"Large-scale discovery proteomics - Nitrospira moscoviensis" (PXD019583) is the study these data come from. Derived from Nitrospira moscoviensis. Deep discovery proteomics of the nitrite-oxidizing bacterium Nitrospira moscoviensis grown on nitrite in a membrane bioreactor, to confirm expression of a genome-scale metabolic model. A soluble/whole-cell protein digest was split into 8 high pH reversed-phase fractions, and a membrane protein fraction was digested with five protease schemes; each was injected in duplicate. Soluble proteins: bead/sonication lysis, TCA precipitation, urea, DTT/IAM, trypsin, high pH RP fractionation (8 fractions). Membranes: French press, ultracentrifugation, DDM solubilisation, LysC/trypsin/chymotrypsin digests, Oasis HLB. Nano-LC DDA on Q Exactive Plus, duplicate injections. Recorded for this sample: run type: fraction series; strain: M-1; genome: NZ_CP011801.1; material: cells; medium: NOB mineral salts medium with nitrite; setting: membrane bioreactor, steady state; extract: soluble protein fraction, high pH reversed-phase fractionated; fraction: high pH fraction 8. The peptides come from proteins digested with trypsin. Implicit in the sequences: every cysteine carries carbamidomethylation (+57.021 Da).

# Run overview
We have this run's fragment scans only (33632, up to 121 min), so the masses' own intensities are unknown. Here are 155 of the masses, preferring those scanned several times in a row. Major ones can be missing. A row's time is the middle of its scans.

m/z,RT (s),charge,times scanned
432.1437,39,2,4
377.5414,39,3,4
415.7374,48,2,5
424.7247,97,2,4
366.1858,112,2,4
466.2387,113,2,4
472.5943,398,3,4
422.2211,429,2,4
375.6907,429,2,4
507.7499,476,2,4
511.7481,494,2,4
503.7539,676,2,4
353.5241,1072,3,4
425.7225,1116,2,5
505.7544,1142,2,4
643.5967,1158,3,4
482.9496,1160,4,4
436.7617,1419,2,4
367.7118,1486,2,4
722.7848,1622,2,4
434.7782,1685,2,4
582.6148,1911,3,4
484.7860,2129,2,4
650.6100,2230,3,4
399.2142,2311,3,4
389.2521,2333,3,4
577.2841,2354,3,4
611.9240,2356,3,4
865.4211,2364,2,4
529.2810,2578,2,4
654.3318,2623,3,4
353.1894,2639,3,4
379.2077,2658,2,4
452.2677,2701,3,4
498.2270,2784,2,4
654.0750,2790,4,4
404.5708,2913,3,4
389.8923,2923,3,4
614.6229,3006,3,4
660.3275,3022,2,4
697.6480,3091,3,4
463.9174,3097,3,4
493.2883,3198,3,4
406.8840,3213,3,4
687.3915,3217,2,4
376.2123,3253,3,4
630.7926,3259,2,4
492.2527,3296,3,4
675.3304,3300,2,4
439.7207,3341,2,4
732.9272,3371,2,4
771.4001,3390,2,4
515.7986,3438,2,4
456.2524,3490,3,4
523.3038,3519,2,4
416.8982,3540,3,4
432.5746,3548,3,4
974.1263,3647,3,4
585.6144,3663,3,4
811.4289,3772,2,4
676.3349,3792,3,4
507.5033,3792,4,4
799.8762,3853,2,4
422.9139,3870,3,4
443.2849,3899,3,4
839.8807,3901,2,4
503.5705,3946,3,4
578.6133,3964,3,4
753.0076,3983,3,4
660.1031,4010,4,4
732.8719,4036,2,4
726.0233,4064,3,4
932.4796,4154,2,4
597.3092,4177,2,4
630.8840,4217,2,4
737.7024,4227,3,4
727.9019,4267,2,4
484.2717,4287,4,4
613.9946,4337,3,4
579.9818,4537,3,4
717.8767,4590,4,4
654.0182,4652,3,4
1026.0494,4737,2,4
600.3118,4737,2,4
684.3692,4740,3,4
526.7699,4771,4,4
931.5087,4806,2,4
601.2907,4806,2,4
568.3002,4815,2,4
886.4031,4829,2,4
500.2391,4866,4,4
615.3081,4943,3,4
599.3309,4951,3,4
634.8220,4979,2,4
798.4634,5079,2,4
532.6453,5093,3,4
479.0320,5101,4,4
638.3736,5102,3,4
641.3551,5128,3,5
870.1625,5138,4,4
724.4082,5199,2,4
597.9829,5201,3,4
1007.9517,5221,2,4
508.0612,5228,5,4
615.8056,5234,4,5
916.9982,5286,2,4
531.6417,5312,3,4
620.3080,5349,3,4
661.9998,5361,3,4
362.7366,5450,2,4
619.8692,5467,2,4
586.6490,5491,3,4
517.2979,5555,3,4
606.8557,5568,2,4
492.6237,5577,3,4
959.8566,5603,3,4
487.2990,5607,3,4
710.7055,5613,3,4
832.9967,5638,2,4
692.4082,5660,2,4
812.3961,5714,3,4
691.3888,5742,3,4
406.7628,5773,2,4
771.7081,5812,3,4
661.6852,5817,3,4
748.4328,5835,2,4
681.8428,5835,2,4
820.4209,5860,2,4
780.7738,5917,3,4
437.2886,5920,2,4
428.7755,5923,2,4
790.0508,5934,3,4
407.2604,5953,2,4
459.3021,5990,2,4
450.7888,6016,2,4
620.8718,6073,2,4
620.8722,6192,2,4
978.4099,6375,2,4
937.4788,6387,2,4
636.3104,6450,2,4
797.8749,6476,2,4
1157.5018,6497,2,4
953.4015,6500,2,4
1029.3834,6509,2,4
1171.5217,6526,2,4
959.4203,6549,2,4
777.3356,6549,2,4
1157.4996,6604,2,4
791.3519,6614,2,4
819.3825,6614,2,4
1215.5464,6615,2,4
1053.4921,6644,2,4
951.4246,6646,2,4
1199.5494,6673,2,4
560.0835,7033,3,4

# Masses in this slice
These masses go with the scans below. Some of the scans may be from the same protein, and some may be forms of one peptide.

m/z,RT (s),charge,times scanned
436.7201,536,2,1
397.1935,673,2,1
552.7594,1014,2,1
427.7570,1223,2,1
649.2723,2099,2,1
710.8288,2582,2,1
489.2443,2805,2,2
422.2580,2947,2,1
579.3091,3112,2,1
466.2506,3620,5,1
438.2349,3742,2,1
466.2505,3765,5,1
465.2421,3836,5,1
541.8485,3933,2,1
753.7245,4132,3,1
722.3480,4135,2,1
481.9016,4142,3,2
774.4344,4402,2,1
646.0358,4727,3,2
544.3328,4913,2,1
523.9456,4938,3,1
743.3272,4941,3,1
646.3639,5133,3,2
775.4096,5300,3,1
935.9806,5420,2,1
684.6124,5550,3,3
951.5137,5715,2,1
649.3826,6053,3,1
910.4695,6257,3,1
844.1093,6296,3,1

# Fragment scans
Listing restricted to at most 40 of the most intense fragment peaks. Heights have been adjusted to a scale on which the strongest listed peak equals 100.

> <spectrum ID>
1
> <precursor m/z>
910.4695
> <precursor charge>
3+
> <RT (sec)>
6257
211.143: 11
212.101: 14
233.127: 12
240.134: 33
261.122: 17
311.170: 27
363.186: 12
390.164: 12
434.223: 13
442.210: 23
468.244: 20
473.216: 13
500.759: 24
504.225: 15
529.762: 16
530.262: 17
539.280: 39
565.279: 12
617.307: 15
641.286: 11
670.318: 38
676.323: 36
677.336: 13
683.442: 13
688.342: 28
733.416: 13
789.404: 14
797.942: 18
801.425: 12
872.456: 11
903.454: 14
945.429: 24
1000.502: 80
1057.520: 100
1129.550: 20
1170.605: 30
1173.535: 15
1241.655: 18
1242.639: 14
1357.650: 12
Putative IDs:
* LDPAAAMPYW(ox)GIALALGPNINQATDK with an M+2 precursor [70%]
* LDPAAAM(ox)PYWGIALALGPNINQATDK with an M+2 precursor [15%]
* something unlisted [15%]
The site of the modification is ambiguous.
From: Uncharacterized protein (NITMOv2_4828, A0A0K2GJT0)
Peak annotations for the leading candidate: 1057.520 (y10), 1000.502 (y9), 539.280 (b6), 670.318 (b7), 676.323 (y6), 240.134 (int(PAA)), 1170.605 (y11), 311.170 (int(PAAA)), 500.759 (y9++), 442.210 (int(PAAAM)), 468.244 (b5), 261.122 (int(PY)), 212.101 (int(PN)), 903.454 (y8), 789.404 (y7), 434.223 (y4), 233.127 (int(PY-CO)), 363.186 (y3)

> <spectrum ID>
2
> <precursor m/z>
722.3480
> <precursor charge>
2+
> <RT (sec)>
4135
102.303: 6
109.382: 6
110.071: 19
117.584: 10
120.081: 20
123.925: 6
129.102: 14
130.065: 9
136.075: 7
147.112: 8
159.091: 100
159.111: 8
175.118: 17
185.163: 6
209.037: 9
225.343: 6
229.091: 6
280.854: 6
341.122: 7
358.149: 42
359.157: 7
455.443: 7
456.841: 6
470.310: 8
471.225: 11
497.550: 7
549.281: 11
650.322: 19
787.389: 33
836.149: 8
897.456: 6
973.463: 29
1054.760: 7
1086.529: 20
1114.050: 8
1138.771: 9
Putative IDs:
* NGWLWHTLTCR [99%]
From: Putative Universal stress protein (NITMOv2_1043, A0A0K2G9E5)
Peak annotations: 159.091 (imm(W)), 358.149 (b3), 787.389 (y6), 973.463 (y7), 110.071 (imm(H)), 650.322 (y5), 175.118 (y1), 549.281 (y4), 341.122 (b3-NH3)

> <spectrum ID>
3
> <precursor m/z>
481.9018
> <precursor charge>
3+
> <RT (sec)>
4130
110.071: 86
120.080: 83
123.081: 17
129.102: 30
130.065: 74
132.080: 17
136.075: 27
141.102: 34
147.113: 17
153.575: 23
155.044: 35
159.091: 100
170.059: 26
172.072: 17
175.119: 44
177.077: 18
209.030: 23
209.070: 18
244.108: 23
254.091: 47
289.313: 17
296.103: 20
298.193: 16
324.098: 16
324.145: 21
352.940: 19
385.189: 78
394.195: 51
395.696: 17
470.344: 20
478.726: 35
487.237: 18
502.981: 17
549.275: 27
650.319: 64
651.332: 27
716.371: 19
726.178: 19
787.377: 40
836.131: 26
The same neutral mass as scan 2, in a different charge state and at about the same time. Recurring here: scan 2's y1, y4, y5 and y6.
Putative IDs:
* NGWLWHTLTCR [99%]
From: Putative Universal stress protein (NITMOv2_1043, A0A0K2G9E5)
Peak annotations: 159.091 (imm(W)), 110.071 (imm(H)), 385.189 (y6-H2O++), 650.319 (y5), 394.195 (y6++), 175.119 (y1), 787.377 (y6), 478.726 (y7-NH3++), 155.044 (b2-NH3), 549.275 (y4), 244.108 (int(GW)), 324.145 (int(WH)), 487.237 (y7++), 172.072 (b2)

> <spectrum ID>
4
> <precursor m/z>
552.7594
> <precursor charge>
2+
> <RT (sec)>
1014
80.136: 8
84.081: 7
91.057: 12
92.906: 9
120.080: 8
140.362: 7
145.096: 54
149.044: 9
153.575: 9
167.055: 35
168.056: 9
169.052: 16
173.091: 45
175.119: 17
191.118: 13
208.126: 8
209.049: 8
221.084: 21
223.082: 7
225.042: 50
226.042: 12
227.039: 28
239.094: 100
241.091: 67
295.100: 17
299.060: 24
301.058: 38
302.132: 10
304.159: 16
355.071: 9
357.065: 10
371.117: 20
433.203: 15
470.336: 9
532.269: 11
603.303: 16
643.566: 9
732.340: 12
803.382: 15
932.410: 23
Putative IDs:
* TAEAEAVEER [99%]
From: Uncharacterized protein (NITMOv2_4828, A0A0K2GJT0)
Peak annotations: 145.096 (a2), 173.091 (b2), 932.410 (y8), 175.119 (y1), 603.303 (y5), 304.159 (y2), 803.382 (y7), 433.203 (y3), 732.340 (y6), 532.269 (y4), 302.132 (b3)

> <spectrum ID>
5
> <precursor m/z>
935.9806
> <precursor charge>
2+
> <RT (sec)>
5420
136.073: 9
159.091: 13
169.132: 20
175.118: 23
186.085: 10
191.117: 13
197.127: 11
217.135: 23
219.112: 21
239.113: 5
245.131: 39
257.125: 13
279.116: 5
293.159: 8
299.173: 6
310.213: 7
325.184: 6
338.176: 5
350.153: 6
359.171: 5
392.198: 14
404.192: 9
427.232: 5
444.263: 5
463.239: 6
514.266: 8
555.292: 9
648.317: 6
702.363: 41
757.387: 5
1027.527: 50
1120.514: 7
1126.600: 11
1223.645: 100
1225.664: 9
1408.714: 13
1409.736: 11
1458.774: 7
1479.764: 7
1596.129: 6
Putative IDs:
* LMFAGQPVPLDNWQVR [99%]
From: Transglycosylase SLT domain-containing protein (NITMOv2_0412, A0A0K2G7B5)
Peak annotations: 1223.645 (y10), 1027.527 (y8), 702.363 (y5), 245.131 (b2), 175.118 (y1), 217.135 (a2), 219.112 (int(FA)), 169.132 (int(PV-CO)), 392.198 (b3), 159.091 (imm(W)), 1408.714 (y12), 257.125 (int(AGQ)), 191.117 (int(FA-CO)), 197.127 (int(PV)), 1126.600 (y9), 186.085 (int(GQ)), 404.192 (int(FAGQ)), 555.292 (y9-NH3++), 514.266 (y8++), 1479.764 (y13), 310.213 (int(VPL)), 350.153 (int(MFA)), 463.239 (b4), 648.317 (b6), 325.184 (int(QPV)), 279.116 (int(MF))

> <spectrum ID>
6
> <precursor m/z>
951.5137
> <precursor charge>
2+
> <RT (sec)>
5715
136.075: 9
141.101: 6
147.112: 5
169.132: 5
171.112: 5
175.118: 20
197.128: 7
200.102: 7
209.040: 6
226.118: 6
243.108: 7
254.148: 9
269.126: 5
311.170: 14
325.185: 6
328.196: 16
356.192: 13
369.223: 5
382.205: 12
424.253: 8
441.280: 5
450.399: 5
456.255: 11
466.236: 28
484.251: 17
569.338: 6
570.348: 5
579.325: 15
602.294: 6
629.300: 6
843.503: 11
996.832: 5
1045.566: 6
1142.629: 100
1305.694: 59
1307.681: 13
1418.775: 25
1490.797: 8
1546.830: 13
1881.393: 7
Putative IDs:
* GAGGLGAIYPAMANSIVALR [90%]
From: Squalene--hopene cyclase (shc, A0A0K2G895)
Peak annotations: 1142.629 (y11), 1305.694 (y12), 466.236 (b7-H2O), 1418.775 (y13), 175.118 (y1), 484.251 (b7), 328.196 (a5), 579.325 (b8-H2O), 1546.830 (y15), 356.192 (b5), 456.255 (a7), 843.503 (y8), 136.075 (imm(Y)), 243.108 (b4), 1045.566 (y10), 441.280 (y4-NH3), 171.112 (int(GL))

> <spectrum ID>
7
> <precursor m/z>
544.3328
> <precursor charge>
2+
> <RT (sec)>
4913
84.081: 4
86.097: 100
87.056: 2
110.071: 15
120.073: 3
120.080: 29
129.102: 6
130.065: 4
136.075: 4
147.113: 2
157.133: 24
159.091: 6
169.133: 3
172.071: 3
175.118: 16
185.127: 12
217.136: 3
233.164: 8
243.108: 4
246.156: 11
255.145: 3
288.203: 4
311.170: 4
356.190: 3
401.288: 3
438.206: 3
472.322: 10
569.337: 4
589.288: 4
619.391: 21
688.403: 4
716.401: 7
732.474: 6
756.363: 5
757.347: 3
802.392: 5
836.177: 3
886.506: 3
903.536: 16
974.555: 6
Putative IDs:
* LAGNLFAILR [99%]
From: Putative restriction endonuclease domain-containing protein (NITMOv2_3523, A0A0K2GG39)
Peak annotations: 86.097 (imm(L/I)), 120.080 (imm(F)), 157.133 (a2), 619.391 (y5), 903.536 (y8), 175.118 (y1), 185.127 (b2), 472.322 (y4), 732.474 (y6), 243.108 (int(AGN)), 288.203 (y2), 172.071 (int(GN)), 401.288 (y3), 356.190 (b4), 886.506 (y8-NH3), 87.056 (imm(N))

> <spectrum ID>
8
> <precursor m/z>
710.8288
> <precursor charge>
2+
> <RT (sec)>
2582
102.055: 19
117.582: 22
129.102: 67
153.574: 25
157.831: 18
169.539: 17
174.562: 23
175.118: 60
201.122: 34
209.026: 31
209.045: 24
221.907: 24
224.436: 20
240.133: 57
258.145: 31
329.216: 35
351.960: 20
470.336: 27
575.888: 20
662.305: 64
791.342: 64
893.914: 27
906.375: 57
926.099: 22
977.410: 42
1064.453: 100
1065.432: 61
Putative IDs:
* LSGVSADEPCMVR [99%]
From: Squalene--hopene cyclase (shc, A0A0K2G895)
Peak annotations: 1064.453 (y9), 791.342 (y6), 662.305 (y5), 175.118 (y1), 240.133 (b3-H2O), 906.375 (y7), 977.410 (y8), 201.122 (b2), 258.145 (b3), 102.055 (imm(E))

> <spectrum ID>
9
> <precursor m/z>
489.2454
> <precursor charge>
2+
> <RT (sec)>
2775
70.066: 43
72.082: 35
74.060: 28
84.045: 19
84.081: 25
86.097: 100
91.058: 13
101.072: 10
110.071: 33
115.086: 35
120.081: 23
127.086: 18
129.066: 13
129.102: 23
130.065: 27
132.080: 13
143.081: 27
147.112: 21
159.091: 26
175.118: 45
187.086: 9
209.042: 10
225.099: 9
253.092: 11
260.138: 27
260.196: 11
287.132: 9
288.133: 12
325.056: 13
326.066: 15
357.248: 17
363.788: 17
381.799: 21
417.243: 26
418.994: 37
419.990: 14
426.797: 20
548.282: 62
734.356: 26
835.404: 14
Putative IDs:
* AATWMLER [99%]
From: Squalene--hopene cyclase (shc, A0A0K2G895)
Peak annotations: 86.097 (imm(L/I)), 548.282 (y4), 175.118 (y1), 115.086 (a2), 74.060 (imm(T)), 143.081 (b2), 734.356 (y5), 159.091 (imm(W)), 417.243 (y3), 84.045 (imm(E-H2O)), 835.404 (y6), 287.132 (y2-NH3)

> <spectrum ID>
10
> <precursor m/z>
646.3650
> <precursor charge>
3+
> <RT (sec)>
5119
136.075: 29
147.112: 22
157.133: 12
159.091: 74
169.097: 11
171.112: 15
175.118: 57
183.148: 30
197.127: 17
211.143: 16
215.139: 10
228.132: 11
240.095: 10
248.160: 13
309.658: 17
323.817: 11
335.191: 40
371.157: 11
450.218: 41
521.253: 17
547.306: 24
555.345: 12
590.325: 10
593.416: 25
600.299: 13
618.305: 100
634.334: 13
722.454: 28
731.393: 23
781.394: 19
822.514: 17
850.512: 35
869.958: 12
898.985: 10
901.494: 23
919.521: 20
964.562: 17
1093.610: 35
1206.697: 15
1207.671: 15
Putative IDs:
* IRPILEQWGLLPAN(deam)STK [98%]
From: Putative Universal stress protein (NITMOv2_1043, A0A0K2G9E5)
Peak annotations: 618.305 (y6), 159.091 (imm(W)), 175.118 (b3-H2O++), 450.218 (y4), 335.191 (y3), 850.512 (b7), 1093.610 (b9), 183.148 (int(PI-CO)), 722.454 (b6), 593.416 (b5), 547.306 (b9++), 901.494 (y9), 731.393 (y7), 147.112 (y1), 521.253 (y5), 309.658 (y6++), 822.514 (a7), 211.143 (int(PI)), 171.112 (int(GL)), 1206.697 (b10), 600.299 (y6-H2O), 248.160 (y2), 371.157 (int(PAN(deam)S)), 169.097 (int(PA))

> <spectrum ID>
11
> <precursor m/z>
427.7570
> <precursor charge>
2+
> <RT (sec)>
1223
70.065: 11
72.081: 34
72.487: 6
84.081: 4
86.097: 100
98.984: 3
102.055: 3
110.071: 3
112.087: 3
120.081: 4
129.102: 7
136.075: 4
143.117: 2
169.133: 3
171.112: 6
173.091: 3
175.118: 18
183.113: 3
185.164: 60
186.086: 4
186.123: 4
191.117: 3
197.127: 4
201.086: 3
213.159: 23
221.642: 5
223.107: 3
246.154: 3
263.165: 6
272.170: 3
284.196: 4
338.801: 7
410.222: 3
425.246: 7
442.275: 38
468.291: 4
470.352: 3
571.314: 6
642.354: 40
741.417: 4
Putative IDs:
* LVAEPVAR [99%]
From: Putative Universal stress protein (NITMOv2_1043, A0A0K2G9E5)
Peak annotations: 86.097 (imm(L/I)), 185.164 (a2), 642.354 (y6), 442.275 (y4), 72.081 (imm(V)), 213.159 (b2), 175.118 (y1), 70.065 (imm(P)), 425.246 (y4-NH3), 571.314 (y5), 171.112 (int(VA)), 221.642 (y4++), 197.127 (int(PV)), 284.196 (b3), 741.417 (y7), 201.086 (int(AE)), 169.133 (int(PV-CO)), 112.087 (imm(R-NH3)), 173.091 (int(AE-CO)), 246.154 (y2), 102.055 (imm(E)), 143.117 (int(VA-CO))

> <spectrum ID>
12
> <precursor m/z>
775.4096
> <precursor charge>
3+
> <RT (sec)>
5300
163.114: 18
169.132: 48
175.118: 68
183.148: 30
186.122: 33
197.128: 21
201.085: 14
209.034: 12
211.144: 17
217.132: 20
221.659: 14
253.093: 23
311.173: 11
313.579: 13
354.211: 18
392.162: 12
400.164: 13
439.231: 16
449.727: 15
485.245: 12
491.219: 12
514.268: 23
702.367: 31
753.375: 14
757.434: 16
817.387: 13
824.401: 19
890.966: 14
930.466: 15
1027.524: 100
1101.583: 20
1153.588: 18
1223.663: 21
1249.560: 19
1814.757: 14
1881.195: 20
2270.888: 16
Relative to scan 5, this peptide measures about 453.26 Da heavier. Shared peaks include that scan's y1, y5, y8, y8++ and y10. Shifted by that mass: scan 5's b6 to 1101.583 (b10 here).
Putative IDs:
* LPDKLMFAGQPVPLDNWQVR [90%]
From: Transglycosylase SLT domain-containing protein (NITMOv2_0412, A0A0K2G7B5)
Peak annotations: 1027.524 (y8), 175.118 (y1), 169.132 (int(PV-CO)), 702.367 (y5), 183.148 (a2), 514.268 (y8++), 1223.663 (y10), 197.128 (int(PV)), 1101.583 (b10), 211.144 (b2), 930.466 (y7), 817.387 (y6)

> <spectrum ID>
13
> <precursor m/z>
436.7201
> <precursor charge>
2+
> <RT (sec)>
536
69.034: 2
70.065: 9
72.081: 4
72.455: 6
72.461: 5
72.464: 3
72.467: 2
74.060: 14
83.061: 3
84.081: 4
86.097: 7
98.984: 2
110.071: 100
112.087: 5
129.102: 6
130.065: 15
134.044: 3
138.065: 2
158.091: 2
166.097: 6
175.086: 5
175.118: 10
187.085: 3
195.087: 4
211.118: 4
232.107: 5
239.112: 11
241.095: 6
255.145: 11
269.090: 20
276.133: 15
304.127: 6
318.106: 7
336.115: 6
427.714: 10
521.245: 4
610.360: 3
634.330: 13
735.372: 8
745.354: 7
Putative IDs:
* HTGTGFPR [90%]
From: Squalene--hopene cyclase (shc, A0A0K2G895)
Peak annotations: 110.071 (imm(H)), 74.060 (imm(T)), 634.330 (y6), 239.112 (b2), 255.145 (y2-NH3), 427.714 (parent-H2O++), 175.118 (y1), 70.065 (imm(P)), 735.372 (y7), 112.087 (imm(R-NH3)), 211.118 (a2), 158.091 (y1-NH3)

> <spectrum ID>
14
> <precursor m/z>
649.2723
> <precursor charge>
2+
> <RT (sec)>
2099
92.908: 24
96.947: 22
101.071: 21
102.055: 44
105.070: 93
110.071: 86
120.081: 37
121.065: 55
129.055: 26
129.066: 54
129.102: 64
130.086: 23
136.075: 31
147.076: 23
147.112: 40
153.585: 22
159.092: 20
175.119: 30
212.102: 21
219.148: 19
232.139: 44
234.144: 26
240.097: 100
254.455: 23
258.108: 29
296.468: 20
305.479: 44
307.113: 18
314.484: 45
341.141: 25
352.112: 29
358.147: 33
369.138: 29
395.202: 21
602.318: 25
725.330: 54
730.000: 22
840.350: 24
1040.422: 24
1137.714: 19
Putative IDs:
* EQEADGSWYGR [99%]
From: Squalene--hopene cyclase (shc, A0A0K2G895)
Peak annotations: 240.097 (b2-H2O), 725.330 (y6), 102.055 (a1), 232.139 (y2), 136.075 (imm(Y)), 175.119 (y1), 369.138 (b3-H2O), 258.108 (b2), 840.350 (y7), 395.202 (y3), 101.071 (imm(Q)), 159.092 (imm(W))

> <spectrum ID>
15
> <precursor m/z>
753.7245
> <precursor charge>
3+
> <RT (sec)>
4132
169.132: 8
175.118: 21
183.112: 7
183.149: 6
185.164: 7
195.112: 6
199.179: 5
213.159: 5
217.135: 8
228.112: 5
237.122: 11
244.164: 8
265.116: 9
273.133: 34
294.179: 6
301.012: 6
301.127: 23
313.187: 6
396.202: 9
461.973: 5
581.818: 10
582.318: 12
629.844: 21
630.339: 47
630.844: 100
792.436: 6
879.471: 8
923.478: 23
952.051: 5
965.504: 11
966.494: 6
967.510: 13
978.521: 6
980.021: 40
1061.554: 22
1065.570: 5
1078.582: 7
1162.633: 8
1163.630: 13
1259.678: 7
Putative IDs:
* HYLGAALLMAGRPAEAEAVYR [60%]
* something unlisted [40%]
From: Uncharacterized protein (NITMOv2_4828, A0A0K2GJT0), if the peptide is right
Peak annotations: 980.021 (y19++), 273.133 (a2), 301.127 (b2), 923.478 (y18++), 1061.554 (y20++), 175.118 (y1), 396.202 (b3-H2O), 313.187 (int(LGAA))

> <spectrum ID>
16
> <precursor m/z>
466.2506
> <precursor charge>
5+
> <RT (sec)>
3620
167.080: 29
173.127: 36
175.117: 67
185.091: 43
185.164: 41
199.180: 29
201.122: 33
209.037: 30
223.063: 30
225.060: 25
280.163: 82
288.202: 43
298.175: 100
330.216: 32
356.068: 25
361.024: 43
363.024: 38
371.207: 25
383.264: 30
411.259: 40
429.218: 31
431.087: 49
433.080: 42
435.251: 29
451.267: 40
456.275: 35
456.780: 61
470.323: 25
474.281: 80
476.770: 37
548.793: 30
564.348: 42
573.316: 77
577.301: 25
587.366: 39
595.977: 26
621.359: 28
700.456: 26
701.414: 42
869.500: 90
Putative IDs:
* LPSLMPGAGHLVHM(ox)PAHIYIR with an M+1 precursor [85%]
* something unlisted [15%]
From: Uncharacterized protein (NITMOv2_4828, A0A0K2GJT0)
Peak annotations: 298.175 (b3), 869.500 (y7), 280.163 (b3-H2O), 175.117 (y1), 288.202 (y2), 564.348 (y4), 701.414 (y5), 451.267 (y3), 411.259 (b4), 429.218 (int(PSLM)), 383.264 (a4), 435.251 (y7++), 577.301 (y9++)

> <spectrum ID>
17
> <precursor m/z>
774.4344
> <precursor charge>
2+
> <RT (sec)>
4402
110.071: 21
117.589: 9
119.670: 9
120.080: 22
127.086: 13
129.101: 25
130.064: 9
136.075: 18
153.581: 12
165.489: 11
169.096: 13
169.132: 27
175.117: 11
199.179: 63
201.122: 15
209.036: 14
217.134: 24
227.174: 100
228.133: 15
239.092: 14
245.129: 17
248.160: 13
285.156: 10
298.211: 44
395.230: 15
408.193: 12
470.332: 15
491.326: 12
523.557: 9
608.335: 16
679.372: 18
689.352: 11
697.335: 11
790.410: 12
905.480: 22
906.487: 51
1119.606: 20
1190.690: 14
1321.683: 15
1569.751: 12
Putative IDs:
* ILAMGGVVQANVFTK [99%]
From: Squalene--hopene cyclase (shc, A0A0K2G895)
Peak annotations: 227.174 (b2), 199.179 (a2), 298.211 (b3), 129.101 (y1-H2O), 120.080 (imm(F)), 1119.606 (y11), 679.372 (y6), 608.335 (y5), 395.230 (y3), 1321.683 (y13), 228.133 (int(VQ)), 248.160 (y2), 790.410 (y7-NH3), 285.156 (int(ANV))

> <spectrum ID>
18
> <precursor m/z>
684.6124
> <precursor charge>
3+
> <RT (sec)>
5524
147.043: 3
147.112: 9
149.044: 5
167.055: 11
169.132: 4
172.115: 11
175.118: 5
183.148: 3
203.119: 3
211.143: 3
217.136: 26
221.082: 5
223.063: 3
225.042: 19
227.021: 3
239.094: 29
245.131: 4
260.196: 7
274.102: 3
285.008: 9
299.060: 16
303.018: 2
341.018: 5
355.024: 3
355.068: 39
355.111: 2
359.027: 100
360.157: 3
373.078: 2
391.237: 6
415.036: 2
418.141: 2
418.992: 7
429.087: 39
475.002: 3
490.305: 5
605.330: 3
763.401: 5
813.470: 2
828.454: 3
Putative IDs: none found

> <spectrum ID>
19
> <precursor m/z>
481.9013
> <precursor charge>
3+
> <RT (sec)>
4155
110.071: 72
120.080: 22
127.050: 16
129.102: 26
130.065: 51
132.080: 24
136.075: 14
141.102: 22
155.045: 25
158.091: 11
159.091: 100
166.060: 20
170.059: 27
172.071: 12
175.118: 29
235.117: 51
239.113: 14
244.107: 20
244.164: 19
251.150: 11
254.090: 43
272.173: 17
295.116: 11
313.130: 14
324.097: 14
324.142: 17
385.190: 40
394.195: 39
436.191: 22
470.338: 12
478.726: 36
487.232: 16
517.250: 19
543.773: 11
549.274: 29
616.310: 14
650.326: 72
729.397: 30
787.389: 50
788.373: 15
The same neutral mass as scan 2, at another charge and at about the same time. Shared peaks include scan 2's y1, y4, y5 and y6.
Putative IDs:
* NGWLWHTLTCR [99%]
From: Putative Universal stress protein (NITMOv2_1043, A0A0K2G9E5)
Peak annotations: 159.091 (imm(W)), 650.326 (y5), 110.071 (imm(H)), 787.389 (y6), 385.190 (y6-H2O++), 394.195 (y6++), 478.726 (y7-NH3++), 549.274 (y4), 175.118 (y1), 155.045 (b2-NH3), 436.191 (y3), 244.107 (int(GW)), 324.142 (int(WH)), 487.232 (y7++), 239.113 (int(HT)), 172.071 (b2), 543.773 (y8++), 158.091 (y1-NH3)

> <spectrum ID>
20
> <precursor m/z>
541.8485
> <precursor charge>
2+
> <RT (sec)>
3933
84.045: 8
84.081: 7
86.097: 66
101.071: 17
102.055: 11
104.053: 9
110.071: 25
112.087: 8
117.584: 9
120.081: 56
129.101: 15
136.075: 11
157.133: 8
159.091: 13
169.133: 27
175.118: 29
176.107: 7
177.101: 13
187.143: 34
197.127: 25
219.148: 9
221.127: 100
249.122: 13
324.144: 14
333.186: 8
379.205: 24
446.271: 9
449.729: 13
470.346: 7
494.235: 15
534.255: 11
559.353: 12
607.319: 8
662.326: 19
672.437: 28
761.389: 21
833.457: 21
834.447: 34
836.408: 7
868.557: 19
Putative IDs:
* TIPVILLSAR [99%]
From: Oxygen sensor histidine kinase NreB (NITMOv2_2523, A0A0K2GDB4)
Peak annotations: 86.097 (imm(L/I)), 187.143 (a2), 175.118 (y1), 672.437 (y6), 197.127 (b2-H2O), 868.557 (y8), 559.353 (y5), 446.271 (y4), 333.186 (y3), 112.087 (imm(R-NH3))

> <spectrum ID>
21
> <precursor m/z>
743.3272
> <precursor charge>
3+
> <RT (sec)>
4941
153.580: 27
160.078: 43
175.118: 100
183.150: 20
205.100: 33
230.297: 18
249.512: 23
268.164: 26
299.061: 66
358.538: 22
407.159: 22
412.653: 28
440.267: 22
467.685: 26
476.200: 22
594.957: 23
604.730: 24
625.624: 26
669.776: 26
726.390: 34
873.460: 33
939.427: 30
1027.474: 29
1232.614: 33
Putative IDs: no confident match

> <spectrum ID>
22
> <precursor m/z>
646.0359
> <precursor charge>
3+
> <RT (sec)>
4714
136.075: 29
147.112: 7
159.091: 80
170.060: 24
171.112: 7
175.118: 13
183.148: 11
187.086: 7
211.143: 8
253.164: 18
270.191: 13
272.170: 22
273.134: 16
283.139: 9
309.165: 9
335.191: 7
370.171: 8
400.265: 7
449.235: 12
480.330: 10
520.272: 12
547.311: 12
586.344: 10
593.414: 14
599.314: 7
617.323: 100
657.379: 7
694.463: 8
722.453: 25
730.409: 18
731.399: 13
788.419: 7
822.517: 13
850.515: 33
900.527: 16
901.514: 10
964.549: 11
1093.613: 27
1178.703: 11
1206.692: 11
Compared with scan 10, this peptide measures about 0.99 Da lighter. Shared peaks include scan 10's b5, b6, b7, b9, b9++, b10, y1 and y3. Shifted by that mass, divided by the ion's charge: scan 10's y4 to 449.235, y5 to 520.272, y6 to 617.323, y6++ to 309.165, y7 to 730.409.
Putative IDs:
* IRPILEQWGLLPANSTK [99%]
From: Putative Universal stress protein (NITMOv2_1043, A0A0K2G9E5)
Peak annotations: 617.323 (y6), 159.091 (imm(W)), 850.515 (b7), 1093.613 (b9), 722.453 (b6), 730.409 (y7), 253.164 (b2-NH3), 900.527 (y9), 593.414 (b5), 175.118 (b3-H2O++), 822.517 (a7), 270.191 (b2), 520.272 (y5), 547.311 (b9++), 449.235 (y4), 1178.703 (a10), 183.148 (int(PI-CO)), 1206.692 (b10), 480.330 (b4), 309.165 (y6++), 283.139 (int(PAN)), 694.463 (a6), 211.143 (int(PI)), 370.171 (int(PANS)), 335.191 (y3), 599.314 (y6-H2O), 171.112 (int(GL)), 147.112 (y1)

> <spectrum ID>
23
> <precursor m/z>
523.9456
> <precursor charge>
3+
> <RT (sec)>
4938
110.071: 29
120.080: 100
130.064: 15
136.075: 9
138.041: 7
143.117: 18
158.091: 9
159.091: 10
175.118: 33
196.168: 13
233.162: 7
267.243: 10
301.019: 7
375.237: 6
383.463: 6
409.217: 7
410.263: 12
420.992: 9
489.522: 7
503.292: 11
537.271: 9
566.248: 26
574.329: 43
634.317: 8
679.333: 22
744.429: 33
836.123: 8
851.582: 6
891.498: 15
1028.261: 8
Putative IDs:
* HNGWALFGLAQSLR [99%]
From: Uncharacterized protein (NITMOv2_4828, A0A0K2GJT0)
Peak annotations: 120.080 (imm(F)), 574.329 (y5), 175.118 (y1), 744.429 (y7), 110.071 (imm(H)), 566.248 (b5), 679.333 (b6), 891.498 (y8), 503.292 (y4), 159.091 (imm(W)), 158.091 (y1-NH3), 375.237 (y3)

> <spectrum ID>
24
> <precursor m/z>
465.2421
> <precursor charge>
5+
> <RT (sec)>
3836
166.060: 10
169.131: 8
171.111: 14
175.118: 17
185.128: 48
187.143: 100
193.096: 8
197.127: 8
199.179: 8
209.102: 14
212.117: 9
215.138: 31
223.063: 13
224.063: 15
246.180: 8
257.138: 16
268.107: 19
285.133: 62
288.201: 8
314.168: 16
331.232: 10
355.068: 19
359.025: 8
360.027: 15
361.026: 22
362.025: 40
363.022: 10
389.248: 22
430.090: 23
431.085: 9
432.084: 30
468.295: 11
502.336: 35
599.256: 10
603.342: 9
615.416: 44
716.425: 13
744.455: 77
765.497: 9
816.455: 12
Putative IDs:
* TIFHPTDFSADSHTALIHALK [90%]
From: Putative Universal stress protein (NITMOv2_1043, A0A0K2G9E5)
Peak annotations: 187.143 (a2), 215.138 (b2), 468.295 (y4), 331.232 (y3), 765.497 (y7), 603.342 (y11++), 197.127 (b2-H2O)

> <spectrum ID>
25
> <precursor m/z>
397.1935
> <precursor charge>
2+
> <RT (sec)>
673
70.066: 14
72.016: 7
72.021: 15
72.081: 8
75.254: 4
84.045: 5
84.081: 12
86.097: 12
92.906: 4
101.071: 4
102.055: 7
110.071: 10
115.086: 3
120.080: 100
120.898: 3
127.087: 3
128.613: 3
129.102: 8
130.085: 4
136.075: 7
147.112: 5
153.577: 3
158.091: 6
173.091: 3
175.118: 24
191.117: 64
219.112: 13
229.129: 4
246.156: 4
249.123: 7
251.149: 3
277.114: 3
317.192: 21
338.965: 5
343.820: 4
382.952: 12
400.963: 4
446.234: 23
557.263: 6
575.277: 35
Putative IDs:
* AFEEAAR [99%]
From: Uncharacterized protein (NITMOv2_4828, A0A0K2GJT0)
Peak annotations: 120.080 (imm(F)), 191.117 (a2), 575.277 (y5), 175.118 (y1), 446.234 (y4), 317.192 (y3), 219.112 (b2), 249.123 (int(FE-CO)), 102.055 (imm(E)), 557.263 (y5-H2O), 158.091 (y1-NH3), 84.045 (imm(E-H2O)), 229.129 (y2-NH3), 246.156 (y2), 277.114 (int(FE))

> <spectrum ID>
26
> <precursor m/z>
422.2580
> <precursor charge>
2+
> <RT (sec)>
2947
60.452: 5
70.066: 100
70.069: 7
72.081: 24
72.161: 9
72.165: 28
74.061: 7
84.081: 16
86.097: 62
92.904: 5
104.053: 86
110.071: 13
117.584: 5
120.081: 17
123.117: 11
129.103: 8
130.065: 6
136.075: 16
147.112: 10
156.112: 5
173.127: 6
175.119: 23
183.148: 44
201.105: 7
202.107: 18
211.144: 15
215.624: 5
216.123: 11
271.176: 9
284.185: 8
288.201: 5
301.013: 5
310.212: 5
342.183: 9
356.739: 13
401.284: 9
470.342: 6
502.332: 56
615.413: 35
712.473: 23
Putative IDs:
* MPLTILR [99%]
From: Squalene--hopene cyclase (shc, A0A0K2G895)
Peak annotations: 70.066 (imm(P)), 104.053 (imm(M)), 86.097 (imm(L/I)), 502.332 (y4), 183.148 (int(PL-CO)), 615.413 (y5), 712.473 (y6), 175.119 (y1), 211.144 (int(PL)), 356.739 (y6++), 271.176 (y2-NH3), 342.183 (b3), 401.284 (y3), 74.061 (imm(T)), 201.105 (a2), 288.201 (y2)

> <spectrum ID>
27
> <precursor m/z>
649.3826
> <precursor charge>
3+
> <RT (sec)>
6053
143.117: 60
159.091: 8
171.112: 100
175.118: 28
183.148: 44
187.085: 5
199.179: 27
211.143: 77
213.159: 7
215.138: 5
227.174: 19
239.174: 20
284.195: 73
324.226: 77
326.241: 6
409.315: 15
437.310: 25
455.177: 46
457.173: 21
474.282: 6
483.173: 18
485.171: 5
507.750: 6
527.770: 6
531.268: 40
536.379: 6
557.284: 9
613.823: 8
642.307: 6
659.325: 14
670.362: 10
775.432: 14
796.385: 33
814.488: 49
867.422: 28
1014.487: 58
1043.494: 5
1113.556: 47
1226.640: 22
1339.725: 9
Putative IDs:
* AVLIPLLIVFAHQPVCR [99%]
From: Squalene--hopene cyclase (shc, A0A0K2G895)
Peak annotations: 171.112 (b2), 211.143 (int(IP)), 324.226 (int(LIP)), 284.195 (b3), 143.117 (a2), 1014.487 (y8), 1113.556 (y9), 183.148 (int(IP-CO)), 531.268 (y4), 796.385 (y6), 867.422 (y7), 175.118 (y1), 199.179 (int(LI-CO)), 437.310 (int(LIPL)), 1226.640 (y10), 227.174 (int(LI)), 775.432 (y13++), 659.325 (y5), 670.362 (y11++), 1339.725 (y11), 557.284 (y9++), 613.823 (y10++), 213.159 (int(VL)), 507.750 (y8++), 326.241 (int(VLI)), 536.379 (int(PLLIV))

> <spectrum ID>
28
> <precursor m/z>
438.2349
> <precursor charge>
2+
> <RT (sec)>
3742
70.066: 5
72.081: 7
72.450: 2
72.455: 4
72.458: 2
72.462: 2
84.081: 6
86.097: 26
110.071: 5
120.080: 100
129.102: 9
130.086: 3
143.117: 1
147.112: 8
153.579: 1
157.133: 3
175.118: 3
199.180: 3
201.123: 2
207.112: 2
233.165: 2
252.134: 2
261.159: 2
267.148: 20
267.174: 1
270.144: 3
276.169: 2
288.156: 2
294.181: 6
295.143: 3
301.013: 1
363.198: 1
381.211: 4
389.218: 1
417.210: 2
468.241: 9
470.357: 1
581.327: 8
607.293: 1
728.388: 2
Putative IDs:
* FFLSSFK [99%]
From: Transglycosylase SLT domain-containing protein (NITMOv2_0412, A0A0K2G7B5)
Peak annotations: 120.080 (imm(F)), 86.097 (imm(L/I)), 267.148 (a2), 468.241 (y4), 129.102 (y1-H2O), 581.327 (y5), 147.112 (y1), 294.181 (y2), 84.081 (imm(K-NH3)), 381.211 (y3), 270.144 (int(LSS-H2O)), 295.143 (b2), 130.086 (y1-NH3), 728.388 (y6), 201.123 (int(LS)), 276.169 (y2-H2O), 233.165 (int(FL-CO)), 288.156 (int(LSS)), 261.159 (int(FL)), 363.198 (y3-H2O)

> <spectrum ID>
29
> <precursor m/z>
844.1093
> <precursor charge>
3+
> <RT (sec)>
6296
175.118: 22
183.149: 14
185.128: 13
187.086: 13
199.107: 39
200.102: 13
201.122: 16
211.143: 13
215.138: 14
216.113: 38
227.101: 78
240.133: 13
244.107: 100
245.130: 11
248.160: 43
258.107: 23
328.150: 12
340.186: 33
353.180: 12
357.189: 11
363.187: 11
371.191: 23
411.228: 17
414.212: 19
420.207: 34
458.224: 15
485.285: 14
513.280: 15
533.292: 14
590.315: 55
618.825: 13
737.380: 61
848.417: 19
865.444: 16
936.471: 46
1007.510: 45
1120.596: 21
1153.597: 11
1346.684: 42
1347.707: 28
Putative IDs:
* GWLGVSIQELTPELAAQFGLGDTK [99%]
From: Putative periplasmic serine endoprotease DegP-like (NITMOv2_3472, A0A0K2GG75)
Peak annotations: 244.107 (b2), 227.101 (int(PE)), 737.380 (y7), 590.315 (y6), 936.471 (y9), 1007.510 (y10), 248.160 (y2), 1346.684 (y13), 199.107 (int(TP)), 216.113 (a2), 420.207 (y4), 340.186 (int(PEL)), 258.107 (int(QE)), 371.191 (int(IQE)), 1120.596 (y11), 848.417 (y8-NH3), 414.212 (b4), 865.444 (y8), 201.122 (int(SI)), 513.280 (b5), 458.224 (int(SIQE)), 485.285 (a5), 215.138 (int(LT)), 533.292 (y5), 185.128 (int(LA)), 200.102 (int(AQ)), 353.180 (int(IQE-H2O)), 328.150 (int(TPE)), 357.189 (b3), 363.187 (y3)

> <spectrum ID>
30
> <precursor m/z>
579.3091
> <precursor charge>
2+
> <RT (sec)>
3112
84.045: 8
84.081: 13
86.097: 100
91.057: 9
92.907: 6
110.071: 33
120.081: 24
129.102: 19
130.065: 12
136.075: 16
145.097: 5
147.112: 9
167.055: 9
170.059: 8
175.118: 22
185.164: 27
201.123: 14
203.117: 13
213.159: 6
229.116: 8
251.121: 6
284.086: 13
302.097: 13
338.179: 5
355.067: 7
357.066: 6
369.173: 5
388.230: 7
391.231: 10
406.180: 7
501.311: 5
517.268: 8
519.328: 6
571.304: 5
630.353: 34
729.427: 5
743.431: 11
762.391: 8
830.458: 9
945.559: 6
Putative IDs:
* EGDLILEVNR [99%]
From: Putative periplasmic serine endoprotease DegP-like (NITMOv2_3472, A0A0K2GG75)
Peak annotations: 86.097 (imm(L/I)), 630.353 (y5), 175.118 (y1), 302.097 (b3), 284.086 (b3-H2O), 743.431 (y6), 517.268 (y4), 84.045 (imm(E-H2O)), 388.230 (y3)

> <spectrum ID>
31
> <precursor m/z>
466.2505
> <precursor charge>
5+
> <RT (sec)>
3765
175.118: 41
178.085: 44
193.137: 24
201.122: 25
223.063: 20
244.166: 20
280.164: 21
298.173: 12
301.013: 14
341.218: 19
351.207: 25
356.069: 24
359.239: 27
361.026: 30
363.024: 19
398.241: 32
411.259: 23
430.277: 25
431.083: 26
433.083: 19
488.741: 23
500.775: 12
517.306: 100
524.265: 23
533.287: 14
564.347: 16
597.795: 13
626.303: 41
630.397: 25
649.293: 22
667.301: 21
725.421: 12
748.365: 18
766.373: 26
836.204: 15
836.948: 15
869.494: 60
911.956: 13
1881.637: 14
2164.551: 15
Putative IDs:
* LPSLMPGAGHLVHM(ox)PAHIYIR with an M+1 precursor [40%]
* LPSLM(ox)PGAGHLVHMPAHIYIR with an M+1 precursor [40%]
* LPSLMP(ox)GAGHLVHMPAHIYIR with an M+1 precursor [5%]
The site of the modification is ambiguous.
From: Uncharacterized protein (NITMOv2_4828, A0A0K2GJT0)
Peak annotations for the leading candidate: 869.494 (y7), 175.118 (y1), 351.207 (y5++), 411.259 (b4), 280.164 (b3-H2O), 564.347 (y4), 298.173 (b3)

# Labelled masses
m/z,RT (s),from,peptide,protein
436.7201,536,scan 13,HTGTGFPR,shc
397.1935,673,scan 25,AFEEAAR,Uncharacterized protein (A0A0K2GJT0)
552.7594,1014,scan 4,TAEAEAVEER,Uncharacterized protein (A0A0K2GJT0)
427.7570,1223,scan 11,LVAEPVAR,Putative Universal stress protein (A0A0K2G9E5)
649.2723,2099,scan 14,EQEADGSWYGR,shc
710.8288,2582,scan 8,LSGVSADEPCMVR,shc
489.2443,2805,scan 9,AATWMLER,shc
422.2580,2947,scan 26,MPLTILR,shc
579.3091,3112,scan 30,EGDLILEVNR,Putative periplasmic serine endoprotease DegP-like (A0A0K2GG75)
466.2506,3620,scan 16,LPSLMPGAGHLVHM(ox)PAHIYIR with an M+1 precursor,Uncharacterized protein (A0A0K2GJT0)
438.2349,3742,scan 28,FFLSSFK,Transglycosylase SLT domain-containing protein (A0A0K2G7B5)
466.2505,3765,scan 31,LPSLMPGAGHLVHM(ox)PAHIYIR with an M+1 precursor (site uncertain),Uncharacterized protein (A0A0K2GJT0)
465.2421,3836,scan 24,TIFHPTDFSADSHTALIHALK,Putative Universal stress protein (A0A0K2G9E5)
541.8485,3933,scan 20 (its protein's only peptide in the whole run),TIPVILLSAR,Oxygen sensor histidine kinase NreB (A0A0K2GDB4) (rests on one peptide)
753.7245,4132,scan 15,HYLGAALLMAGRPAEAEAVYR (uncertain),"Uncharacterized protein (A0A0K2GJT0), if the peptide is right"
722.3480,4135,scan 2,NGWLWHTLTCR,Putative Universal stress protein (A0A0K2G9E5)
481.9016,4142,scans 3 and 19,NGWLWHTLTCR,Putative Universal stress protein (A0A0K2G9E5)
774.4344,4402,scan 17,ILAMGGVVQANVFTK,shc
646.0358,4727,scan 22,IRPILEQWGLLPANSTK,Putative Universal stress protein (A0A0K2G9E5)
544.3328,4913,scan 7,LAGNLFAILR,Putative restriction endonuclease domain-containing protein (A0A0K2GG39)
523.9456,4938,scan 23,HNGWALFGLAQSLR,Uncharacterized protein (A0A0K2GJT0)
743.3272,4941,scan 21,no label,-
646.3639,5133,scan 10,IRPILEQWGLLPAN(deam)STK,Putative Universal stress protein (A0A0K2G9E5)
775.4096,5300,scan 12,LPDKLMFAGQPVPLDNWQVR,Transglycosylase SLT domain-containing protein (A0A0K2G7B5)
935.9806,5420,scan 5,LMFAGQPVPLDNWQVR,Transglycosylase SLT domain-containing protein (A0A0K2G7B5)
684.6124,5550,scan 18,no label,-
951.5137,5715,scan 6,GAGGLGAIYPAMANSIVALR,shc
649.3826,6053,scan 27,AVLIPLLIVFAHQPVCR,shc
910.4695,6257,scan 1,LDPAAAMPYW(ox)GIALALGPNINQATDK with an M+2 precursor (site uncertain),Uncharacterized protein (A0A0K2GJT0)
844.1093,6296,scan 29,GWLGVSIQELTPELAAQFGLGDTK,Putative periplasmic serine endoprotease DegP-like (A0A0K2GG75)

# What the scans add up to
- Scans 1, 4, 16, 23, 25 and 31: 5 peptides of Uncharacterized protein (NITMOv2_4828, A0A0K2GJT0). These scans cover residues 104-136, 273-293, 531-544 and 549-558 of its 575 residues. Scan 15 may belong here too.
- Scans 2, 3, 10, 11, 19, 22 and 24: 4 peptides of Putative Universal stress protein (NITMOv2_1043, A0A0K2G9E5). These scans cover residues 12-32, 61-77, 130-137 and 217-227 of its 281 residues.
- Scans 5, 12 and 28: 3 peptides of Transglycosylase SLT domain-containing protein (NITMOv2_0412, A0A0K2G7B5). These scans cover residues 74-100 of its 352 residues.
- Scans 6, 8, 9, 13, 14, 17, 26 and 27: 8 peptides of Squalene--hopene cyclase (shc, A0A0K2G895). These scans cover residues 156-168, 173-187, 228-244, 296-302, 309-316, 319-338, 551-561 and 669-676 of its 725 residues.
- Scans 29 and 30: 2 peptides of Putative periplasmic serine endoprotease DegP-like (NITMOv2_3472, A0A0K2GG75). These scans cover residues 306-329 and 465-474 of its 513 residues.